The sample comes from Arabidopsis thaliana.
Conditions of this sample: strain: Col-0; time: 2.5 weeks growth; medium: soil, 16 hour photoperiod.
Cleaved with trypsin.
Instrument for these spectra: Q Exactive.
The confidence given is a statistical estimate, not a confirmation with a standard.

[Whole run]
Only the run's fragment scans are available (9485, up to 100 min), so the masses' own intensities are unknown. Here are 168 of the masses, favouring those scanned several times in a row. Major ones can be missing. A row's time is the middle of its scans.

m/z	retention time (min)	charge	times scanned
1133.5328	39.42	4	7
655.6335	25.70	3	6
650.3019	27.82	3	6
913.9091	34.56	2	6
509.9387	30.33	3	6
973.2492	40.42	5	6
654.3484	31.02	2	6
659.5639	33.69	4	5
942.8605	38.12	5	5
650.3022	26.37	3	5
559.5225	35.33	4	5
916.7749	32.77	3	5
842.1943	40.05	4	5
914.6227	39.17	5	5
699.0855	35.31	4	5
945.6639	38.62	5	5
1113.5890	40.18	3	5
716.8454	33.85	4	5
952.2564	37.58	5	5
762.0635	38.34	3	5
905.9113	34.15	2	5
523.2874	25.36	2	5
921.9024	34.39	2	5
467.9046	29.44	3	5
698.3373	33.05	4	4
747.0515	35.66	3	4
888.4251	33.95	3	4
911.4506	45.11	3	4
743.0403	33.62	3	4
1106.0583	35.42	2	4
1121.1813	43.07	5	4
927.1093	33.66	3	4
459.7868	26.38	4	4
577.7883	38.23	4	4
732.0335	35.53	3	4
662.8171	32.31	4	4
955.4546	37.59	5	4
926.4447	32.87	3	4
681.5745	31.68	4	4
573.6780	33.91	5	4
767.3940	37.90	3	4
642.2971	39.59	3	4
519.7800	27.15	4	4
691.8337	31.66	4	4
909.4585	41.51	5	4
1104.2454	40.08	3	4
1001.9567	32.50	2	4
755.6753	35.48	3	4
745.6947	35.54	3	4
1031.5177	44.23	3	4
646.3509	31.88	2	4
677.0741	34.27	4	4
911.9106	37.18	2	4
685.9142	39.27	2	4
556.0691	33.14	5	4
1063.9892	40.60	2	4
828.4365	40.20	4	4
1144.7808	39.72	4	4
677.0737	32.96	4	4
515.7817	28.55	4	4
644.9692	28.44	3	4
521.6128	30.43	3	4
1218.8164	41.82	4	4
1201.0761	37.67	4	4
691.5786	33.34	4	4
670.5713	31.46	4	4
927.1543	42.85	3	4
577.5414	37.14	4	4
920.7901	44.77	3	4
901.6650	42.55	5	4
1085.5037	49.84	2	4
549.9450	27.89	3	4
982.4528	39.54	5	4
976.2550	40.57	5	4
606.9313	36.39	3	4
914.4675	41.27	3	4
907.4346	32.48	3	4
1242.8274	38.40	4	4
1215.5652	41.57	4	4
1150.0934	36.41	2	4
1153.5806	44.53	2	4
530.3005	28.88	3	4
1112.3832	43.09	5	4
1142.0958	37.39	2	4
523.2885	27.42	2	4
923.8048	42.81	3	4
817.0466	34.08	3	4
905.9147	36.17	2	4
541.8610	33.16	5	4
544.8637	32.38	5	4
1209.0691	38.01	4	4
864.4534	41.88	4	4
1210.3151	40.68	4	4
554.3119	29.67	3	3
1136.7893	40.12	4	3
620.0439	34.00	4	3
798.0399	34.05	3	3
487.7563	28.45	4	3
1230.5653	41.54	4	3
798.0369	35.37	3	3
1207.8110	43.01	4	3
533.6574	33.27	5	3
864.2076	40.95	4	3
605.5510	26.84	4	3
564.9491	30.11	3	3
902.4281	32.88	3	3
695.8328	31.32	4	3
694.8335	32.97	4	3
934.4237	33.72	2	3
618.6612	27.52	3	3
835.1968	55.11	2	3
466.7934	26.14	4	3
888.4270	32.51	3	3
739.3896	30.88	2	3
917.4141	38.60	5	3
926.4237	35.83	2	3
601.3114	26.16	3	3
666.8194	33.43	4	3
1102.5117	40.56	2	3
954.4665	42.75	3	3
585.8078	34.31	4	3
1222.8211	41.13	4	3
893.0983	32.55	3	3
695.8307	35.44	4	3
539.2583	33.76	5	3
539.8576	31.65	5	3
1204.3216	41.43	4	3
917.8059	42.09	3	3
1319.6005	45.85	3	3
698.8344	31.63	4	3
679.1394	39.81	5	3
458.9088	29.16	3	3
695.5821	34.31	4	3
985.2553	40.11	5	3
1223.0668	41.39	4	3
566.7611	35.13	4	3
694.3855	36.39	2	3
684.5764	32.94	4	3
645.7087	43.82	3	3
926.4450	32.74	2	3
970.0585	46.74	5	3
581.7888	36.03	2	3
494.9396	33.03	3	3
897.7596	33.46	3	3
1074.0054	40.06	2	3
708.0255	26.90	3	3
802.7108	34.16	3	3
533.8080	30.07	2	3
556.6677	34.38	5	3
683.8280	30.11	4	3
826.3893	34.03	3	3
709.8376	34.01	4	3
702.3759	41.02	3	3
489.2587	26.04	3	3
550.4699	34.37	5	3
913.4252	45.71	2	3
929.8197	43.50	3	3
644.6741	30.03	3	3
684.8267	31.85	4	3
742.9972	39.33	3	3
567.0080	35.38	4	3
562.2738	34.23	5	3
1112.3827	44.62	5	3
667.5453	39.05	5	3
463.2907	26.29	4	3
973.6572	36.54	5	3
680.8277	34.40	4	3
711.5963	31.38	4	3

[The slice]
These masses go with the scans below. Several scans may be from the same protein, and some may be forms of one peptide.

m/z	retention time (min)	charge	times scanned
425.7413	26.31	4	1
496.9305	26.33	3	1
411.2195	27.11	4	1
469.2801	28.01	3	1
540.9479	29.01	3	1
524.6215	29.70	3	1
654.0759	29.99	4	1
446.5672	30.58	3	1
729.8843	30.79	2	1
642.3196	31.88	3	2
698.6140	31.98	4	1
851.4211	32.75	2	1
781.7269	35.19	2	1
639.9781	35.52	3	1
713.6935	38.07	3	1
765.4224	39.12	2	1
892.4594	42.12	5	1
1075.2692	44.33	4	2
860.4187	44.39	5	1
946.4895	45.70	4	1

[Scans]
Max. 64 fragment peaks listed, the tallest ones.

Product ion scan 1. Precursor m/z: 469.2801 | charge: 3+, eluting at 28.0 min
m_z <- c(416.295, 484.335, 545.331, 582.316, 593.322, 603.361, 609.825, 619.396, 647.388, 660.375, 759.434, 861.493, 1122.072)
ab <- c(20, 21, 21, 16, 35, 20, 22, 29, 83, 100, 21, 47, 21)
Labelled peaks:
416.295 → y3
545.331 → y4
660.375 → y5
759.434 → y6
647.388 → b5
861.493 → b7
619.396 → a5
Assignment: LRITYVDEKLR, high

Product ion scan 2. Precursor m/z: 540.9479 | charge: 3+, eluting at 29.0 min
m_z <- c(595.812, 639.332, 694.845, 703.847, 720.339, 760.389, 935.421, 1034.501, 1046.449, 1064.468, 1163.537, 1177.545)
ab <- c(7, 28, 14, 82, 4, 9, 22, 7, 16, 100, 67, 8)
Labelled peaks:
595.812 → y10++
639.332 → y11++
703.847 → y12++
760.389 → y13++
694.845 → y12-H2O++
Assignment: TLESQETRAFDVPK, high

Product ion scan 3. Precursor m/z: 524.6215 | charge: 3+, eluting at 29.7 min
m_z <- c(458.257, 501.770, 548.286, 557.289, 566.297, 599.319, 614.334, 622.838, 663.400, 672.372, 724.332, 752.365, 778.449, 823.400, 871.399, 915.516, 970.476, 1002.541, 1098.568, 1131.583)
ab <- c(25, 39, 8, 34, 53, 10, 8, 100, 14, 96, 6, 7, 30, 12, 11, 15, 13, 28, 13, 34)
Labelled peaks:
778.449 → y7
915.516 → y8
458.257 → y8++
1002.541 → y9
501.770 → y9++
1131.583 → y10
566.297 → y10++
622.838 → y11++
672.372 → y12++
557.289 → y10-H2O++
Assignment: DLVIESHDAAFKVK, high

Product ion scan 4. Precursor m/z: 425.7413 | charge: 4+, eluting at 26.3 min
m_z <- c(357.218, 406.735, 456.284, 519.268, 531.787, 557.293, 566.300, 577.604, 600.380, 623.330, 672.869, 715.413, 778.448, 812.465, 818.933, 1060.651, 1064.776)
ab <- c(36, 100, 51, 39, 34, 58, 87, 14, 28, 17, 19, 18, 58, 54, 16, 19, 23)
Labelled peaks:
778.448 → y7
566.300 → y10++
357.218 → b3
456.284 → b4
519.268 → b9++
557.293 → y10-H2O++
Assignment: KDLVIESHDAAFKVK, high

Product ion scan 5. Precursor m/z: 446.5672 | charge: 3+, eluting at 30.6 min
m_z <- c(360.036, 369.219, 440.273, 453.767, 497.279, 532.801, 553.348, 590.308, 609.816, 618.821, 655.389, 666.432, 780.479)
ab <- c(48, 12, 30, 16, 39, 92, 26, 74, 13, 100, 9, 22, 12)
Labelled peaks:
453.767 → y7++
497.279 → y8++
532.801 → y9++
590.308 → y10++
618.821 → y11++
655.389 → y5-NH3
609.816 → y11-H2O++
Assignment: TGDASSFLERVR, high

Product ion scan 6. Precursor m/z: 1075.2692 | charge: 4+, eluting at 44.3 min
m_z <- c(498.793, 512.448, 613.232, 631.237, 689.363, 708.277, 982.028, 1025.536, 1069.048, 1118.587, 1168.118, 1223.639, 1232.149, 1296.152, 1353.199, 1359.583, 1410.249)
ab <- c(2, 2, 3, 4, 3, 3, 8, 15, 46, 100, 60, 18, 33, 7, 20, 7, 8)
Labelled peaks:
982.028 → y16++
1025.536 → y17++
1069.048 → y18++
1118.587 → y19++
1168.118 → y20++
1232.149 → y21++
1353.199 → y23++
631.237 → b5
1223.639 → y21-NH3++
613.232 → b5-H2O
Assignment: EAEDWFNTQTEELNQQVVSSSEQLQSYQAEIIELRR, high

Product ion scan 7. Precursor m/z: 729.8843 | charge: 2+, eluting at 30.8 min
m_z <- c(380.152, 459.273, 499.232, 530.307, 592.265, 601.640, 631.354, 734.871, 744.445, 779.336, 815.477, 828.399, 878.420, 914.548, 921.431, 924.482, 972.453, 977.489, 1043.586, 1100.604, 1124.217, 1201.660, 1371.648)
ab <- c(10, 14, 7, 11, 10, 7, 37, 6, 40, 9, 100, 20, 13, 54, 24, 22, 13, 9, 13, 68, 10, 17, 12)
Labelled peaks:
459.273 → y5
530.307 → y6
631.354 → y7
744.445 → y8
815.477 → y9
914.548 → y10
1043.586 → y11
1100.604 → y12
1201.660 → y13
828.399 → b9
Assignment: EGATGEVALTAGGGLR, very high

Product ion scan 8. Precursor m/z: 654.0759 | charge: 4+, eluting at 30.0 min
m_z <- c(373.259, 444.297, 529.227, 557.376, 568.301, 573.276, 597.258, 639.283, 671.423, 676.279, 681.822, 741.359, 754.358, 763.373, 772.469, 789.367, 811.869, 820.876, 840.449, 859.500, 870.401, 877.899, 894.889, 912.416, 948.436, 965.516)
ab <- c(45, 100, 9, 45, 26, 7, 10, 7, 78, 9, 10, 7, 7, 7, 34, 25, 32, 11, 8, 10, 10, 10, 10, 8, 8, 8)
Labelled peaks:
373.259 → y3
444.297 → y4
557.376 → y5
671.423 → y6
772.469 → y7
859.500 → y8
763.373 → b12++
820.876 → b13++
877.899 → b14++
676.279 → b5-NH3
789.367 → b6-NH3
573.276 → b9-H2O++
754.358 → b12-H2O++
811.869 → b13-H2O++
912.416 → b15-H2O++
Assignment: QC[Carbamidomethyl]KEFIKNDNTFDNSTNIAVVR, high

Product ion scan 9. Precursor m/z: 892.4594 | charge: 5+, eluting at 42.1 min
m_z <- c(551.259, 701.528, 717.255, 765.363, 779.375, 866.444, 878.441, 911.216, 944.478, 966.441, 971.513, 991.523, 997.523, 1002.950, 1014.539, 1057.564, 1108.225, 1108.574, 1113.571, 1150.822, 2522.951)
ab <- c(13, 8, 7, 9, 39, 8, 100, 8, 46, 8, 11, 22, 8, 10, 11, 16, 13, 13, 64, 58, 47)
Labelled peaks:
944.478 → y8
1057.564 → y9
1113.571 → y30+++
551.259 → b5
779.375 → b7
878.441 → b8
991.523 → b9
Assignment: LGEHNIDVLEGNEQFINAAKIITHPNFNGNTLDN[Ammonia-loss]DIMLIK, very low

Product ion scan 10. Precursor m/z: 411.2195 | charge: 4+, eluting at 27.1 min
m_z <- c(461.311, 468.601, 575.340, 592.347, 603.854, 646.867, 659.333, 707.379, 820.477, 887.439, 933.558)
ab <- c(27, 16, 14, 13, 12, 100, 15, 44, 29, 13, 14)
Labelled peaks:
461.311 → y4
592.347 → y5
707.379 → y6
820.477 → y7
933.558 → y8
646.867 → y12++
Assignment: YGESGSKLIDMSVKK, high

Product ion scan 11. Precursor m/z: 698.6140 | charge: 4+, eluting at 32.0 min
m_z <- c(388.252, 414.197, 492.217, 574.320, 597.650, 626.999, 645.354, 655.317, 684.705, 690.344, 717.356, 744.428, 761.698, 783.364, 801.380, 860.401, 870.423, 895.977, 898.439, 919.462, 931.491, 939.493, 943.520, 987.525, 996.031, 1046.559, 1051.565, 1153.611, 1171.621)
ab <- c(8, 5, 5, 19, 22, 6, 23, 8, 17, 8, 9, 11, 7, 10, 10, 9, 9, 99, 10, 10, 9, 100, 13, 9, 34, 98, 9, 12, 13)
Labelled peaks:
388.252 → y3
574.320 → y5
645.354 → y6
744.428 → y7
943.520 → y9
1171.621 → y11
895.977 → y16++
597.650 → y16+++
939.493 → y17++
996.031 → y18++
1046.559 → y19++
801.380 → b9
1153.611 → y11-H2O
987.525 → y18-NH3++
783.364 → b9-H2O
492.217 → int PEQH
Assignment: VANSDGGVTLSPEQHKEVAQVAGELQK, high

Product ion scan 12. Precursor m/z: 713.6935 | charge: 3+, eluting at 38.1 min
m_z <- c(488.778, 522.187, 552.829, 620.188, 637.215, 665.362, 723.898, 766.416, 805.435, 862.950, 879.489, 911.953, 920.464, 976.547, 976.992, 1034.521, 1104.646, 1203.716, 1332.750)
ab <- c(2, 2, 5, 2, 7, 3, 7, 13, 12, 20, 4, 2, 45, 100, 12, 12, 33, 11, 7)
Labelled peaks:
665.362 → y5
766.416 → y6
879.489 → y7
976.547 → y8
488.778 → y8++
1104.646 → y9
552.829 → y9++
1203.716 → y10
1332.750 → y11
723.898 → y12++
805.435 → y13++
862.950 → y14++
920.464 → y15++
976.992 → y16++
1034.521 → y17++
911.953 → y15-NH3++
522.187 → int DYNE
Assignment: ADLDDYNEVKPITTELFR, very high

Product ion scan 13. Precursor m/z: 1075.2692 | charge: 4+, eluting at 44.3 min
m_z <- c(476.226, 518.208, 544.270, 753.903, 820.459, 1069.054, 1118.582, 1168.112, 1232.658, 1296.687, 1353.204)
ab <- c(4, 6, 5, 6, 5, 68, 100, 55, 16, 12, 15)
The same precursor as scan 6 and at about the same time. The peaks in common include that scan's y18++, y19++, y20++ and y23++.
Labelled peaks:
1069.054 → y18++
1118.582 → y19++
1168.112 → y20++
1353.204 → y23++
Assignment: EAEDWFNTQTEELNQQVVSSSEQLQSYQAEIIELRR, low

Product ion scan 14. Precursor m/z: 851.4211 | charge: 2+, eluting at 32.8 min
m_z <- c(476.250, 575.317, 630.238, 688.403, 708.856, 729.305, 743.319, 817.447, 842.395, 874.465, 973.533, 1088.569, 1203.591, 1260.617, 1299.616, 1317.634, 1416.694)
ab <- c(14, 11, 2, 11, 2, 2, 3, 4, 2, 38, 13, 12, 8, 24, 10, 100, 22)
Labelled peaks:
476.250 → y5
575.317 → y6
688.403 → y7
817.447 → y8
874.465 → y9
973.533 → y10
1088.569 → y11
1203.591 → y12
1260.617 → y13
1317.634 → y14
1416.694 → y15
708.856 → y15++
729.305 → b8
1299.616 → y14-H2O
Assignment: ADVVGGDDVGEIVNGGTK, very high

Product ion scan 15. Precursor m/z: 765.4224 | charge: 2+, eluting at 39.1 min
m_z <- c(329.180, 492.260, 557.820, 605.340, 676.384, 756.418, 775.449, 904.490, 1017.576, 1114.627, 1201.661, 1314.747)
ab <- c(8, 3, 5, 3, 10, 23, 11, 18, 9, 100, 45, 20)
Labelled peaks:
492.260 → y4
605.340 → y5
676.384 → y6
775.449 → y7
904.490 → y8
1017.576 → y9
1114.627 → y10
557.820 → y10++
1314.747 → y12
329.180 → b3
1201.661 → b11
756.418 → p-H2O++
Assignment: QSLSPLEVALYGPR, very high

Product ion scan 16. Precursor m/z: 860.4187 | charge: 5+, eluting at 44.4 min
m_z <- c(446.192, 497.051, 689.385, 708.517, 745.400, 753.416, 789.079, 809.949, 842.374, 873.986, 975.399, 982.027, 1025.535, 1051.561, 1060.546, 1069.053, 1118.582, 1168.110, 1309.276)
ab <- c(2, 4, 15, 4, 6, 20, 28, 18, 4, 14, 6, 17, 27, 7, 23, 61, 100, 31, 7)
The same neutral mass as scan 6, in a different charge state and at about the same time. Recurring here: that scan's y16++, y17++, y18++, y19++ and y20++.
Labelled peaks:
689.385 → y11++
753.416 → y12++
809.949 → y13++
873.986 → y14++
982.027 → y16++
1025.535 → y17++
1069.053 → y18++
1118.582 → y19++
1168.110 → y20++
1060.546 → y18-NH3++
975.399 → b8-H2O
Assignment: EAEDWFNTQTEELNQQVVSSSEQLQSYQAEIIELRR, high

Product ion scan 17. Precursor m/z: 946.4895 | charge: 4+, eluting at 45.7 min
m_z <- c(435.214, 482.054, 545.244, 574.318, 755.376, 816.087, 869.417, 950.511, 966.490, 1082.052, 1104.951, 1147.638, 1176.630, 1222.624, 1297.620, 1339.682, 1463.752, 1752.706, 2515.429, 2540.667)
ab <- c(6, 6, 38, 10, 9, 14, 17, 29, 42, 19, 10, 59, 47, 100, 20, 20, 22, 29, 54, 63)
Labelled peaks:
1147.638 → y10
574.318 → y10++
950.511 → y17++
1222.624 → y23++
966.490 → b11
1176.630 → b13
1339.682 → b14
Assignment: IGGGPLGEGLDPLYPGGAFDPLNLAEDPEAFSELKVK, low

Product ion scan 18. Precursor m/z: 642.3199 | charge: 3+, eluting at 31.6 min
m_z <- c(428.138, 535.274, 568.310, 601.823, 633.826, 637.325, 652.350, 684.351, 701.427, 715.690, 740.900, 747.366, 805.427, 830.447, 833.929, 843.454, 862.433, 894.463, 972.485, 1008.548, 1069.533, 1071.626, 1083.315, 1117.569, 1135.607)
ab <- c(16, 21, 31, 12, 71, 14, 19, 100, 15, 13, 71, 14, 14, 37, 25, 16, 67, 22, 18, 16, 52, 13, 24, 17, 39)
Labelled peaks:
637.325 → y5
894.463 → y7
1135.607 → y10
568.310 → y10++
633.826 → y11++
684.351 → y12++
740.900 → y13++
805.427 → y14++
833.929 → y15++
862.433 → y16++
701.427 → y6-CH4SO
652.350 → y12-CH4SO++
428.138 → b5-NH3
Assignment: SNGGELTMGAIEKM[Oxidation]ELTK, very high

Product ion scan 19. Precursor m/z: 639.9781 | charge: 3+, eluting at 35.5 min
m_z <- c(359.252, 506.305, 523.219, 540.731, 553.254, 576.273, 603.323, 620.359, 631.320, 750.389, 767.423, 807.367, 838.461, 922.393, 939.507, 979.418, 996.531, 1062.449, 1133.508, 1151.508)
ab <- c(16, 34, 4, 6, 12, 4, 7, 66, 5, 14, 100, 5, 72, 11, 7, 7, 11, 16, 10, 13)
Labelled peaks:
506.305 → y4
620.359 → y5
767.423 → y6
838.461 → y7
939.507 → y8
996.531 → y9
576.273 → b6
807.367 → b9
922.393 → b10
979.418 → b11
540.731 → b12++
1151.508 → b13
603.323 → y5-NH3
750.389 → y6-NH3
1062.449 → b12-H2O
1133.508 → b13-H2O
Assignment: GKADFGGSSDGTAFNFLAR, high

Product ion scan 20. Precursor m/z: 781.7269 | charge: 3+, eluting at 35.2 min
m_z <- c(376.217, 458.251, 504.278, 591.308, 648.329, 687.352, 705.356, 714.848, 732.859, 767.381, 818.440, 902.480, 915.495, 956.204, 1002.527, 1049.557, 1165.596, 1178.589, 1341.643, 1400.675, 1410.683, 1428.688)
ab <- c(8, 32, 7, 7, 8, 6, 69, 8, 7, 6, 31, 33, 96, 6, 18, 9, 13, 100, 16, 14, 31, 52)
Labelled peaks:
376.217 → y4
504.278 → y6
591.308 → y7
648.329 → y8
705.356 → y9
818.440 → y10
915.495 → y11
458.251 → y11++
1002.527 → y12
1165.596 → y13
902.480 → b8
1049.557 → b9
1178.589 → b10
1341.643 → b11
1428.688 → b12
714.848 → b12++
687.352 → y9-H2O
1410.683 → b12-H2O
Assignment: LGISRYPDFEYSPLGGSGAGTAK, very high

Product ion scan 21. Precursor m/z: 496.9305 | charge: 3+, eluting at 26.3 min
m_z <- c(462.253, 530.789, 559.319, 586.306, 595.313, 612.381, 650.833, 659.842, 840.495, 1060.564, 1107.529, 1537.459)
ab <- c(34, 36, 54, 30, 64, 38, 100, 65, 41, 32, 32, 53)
Labelled peaks:
612.381 → y5
840.495 → y7
1060.564 → y9
530.789 → y9++
595.313 → y10++
659.842 → y11++
586.306 → y10-H2O++
650.833 → y11-H2O++
Assignment: AVEEGYDISKLHK, high

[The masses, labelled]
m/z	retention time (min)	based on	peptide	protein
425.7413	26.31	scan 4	KDLVIESHDAAFKVK	CYP74A
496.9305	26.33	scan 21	AVEEGYDISKLHK	TIL
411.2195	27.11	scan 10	YGESGSKLIDMSVKK	ATPD
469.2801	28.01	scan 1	LRITYVDEKLR	PAP8
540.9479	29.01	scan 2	TLESQETRAFDVPK	CYP20-3
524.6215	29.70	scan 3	DLVIESHDAAFKVK	CYP74A
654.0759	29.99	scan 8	QC[Carbamidomethyl]KEFIKNDNTFDNSTNIAVVR	At2g41040
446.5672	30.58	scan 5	TGDASSFLERVR	MQK4.29
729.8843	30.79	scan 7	EGATGEVALTAGGGLR	VTE1
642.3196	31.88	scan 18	SNGGELTMGAIEKM[Oxidation]ELTK	CYP74A
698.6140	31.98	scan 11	VANSDGGVTLSPEQHKEVAQVAGELQK	PAP8
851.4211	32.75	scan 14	ADVVGGDDVGEIVNGGTK	MQK4.29
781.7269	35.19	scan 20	LGISRYPDFEYSPLGGSGAGTAK	Uncharacterized protein (A0A654GDA3)
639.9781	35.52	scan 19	GKADFGGSSDGTAFNFLAR	CYP74A
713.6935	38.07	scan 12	ADLDDYNEVKPITTELFR	At2g41040
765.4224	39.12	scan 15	QSLSPLEVALYGPR	VTE1
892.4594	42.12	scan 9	LGEHNIDVLEGNEQFINAAKIITHPNFNGNTLDN[Ammonia-loss]DIMLIK (only a guess)	Trypsin (P00761) of Sus scrofa, a contaminant, if the peptide is right
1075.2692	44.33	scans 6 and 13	EAEDWFNTQTEELNQQVVSSSEQLQSYQAEIIELRR	-
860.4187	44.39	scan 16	EAEDWFNTQTEELNQQVVSSSEQLQSYQAEIIELRR	-
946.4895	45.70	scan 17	IGGGPLGEGLDPLYPGGAFDPLNLAEDPEAFSELKVK (uncertain)	LHCB2.4 (or a close relative), if the peptide is right

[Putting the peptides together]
- Scans 1 and 11: 2 peptides of Probable plastid-lipid-associated protein 8, chloroplastic (PAP8, Q941D3). These scans cover residues 76-102 and 213-223 of its 239 residues.
- Scans 3, 4, 18 and 19: 4 peptides of Allene oxide synthase, chloroplastic (CYP74A, Q96242). These scans cover residues 205-223, 358-375 and 397-411 of its 518 residues.
- Scans 5 and 14: 2 peptides of Uncharacterized protein At5g16550 (MQK4.29, Q94EY7). These scans cover residues 14-31 and 69-80 of its 249 residues.
- Scans 7 and 15: 2 peptides of Tocopherol cyclase, chloroplastic (VTE1, Q94FY7). These scans cover residues 121-134 and 311-326 of its 488 residues.
- Scans 8 and 12: 2 peptides of Uncharacterized methyltransferase At2g41040, chloroplastic (At2g41040, Q0WPT7). These scans cover residues 128-145 and 223-244 of its 352 residues.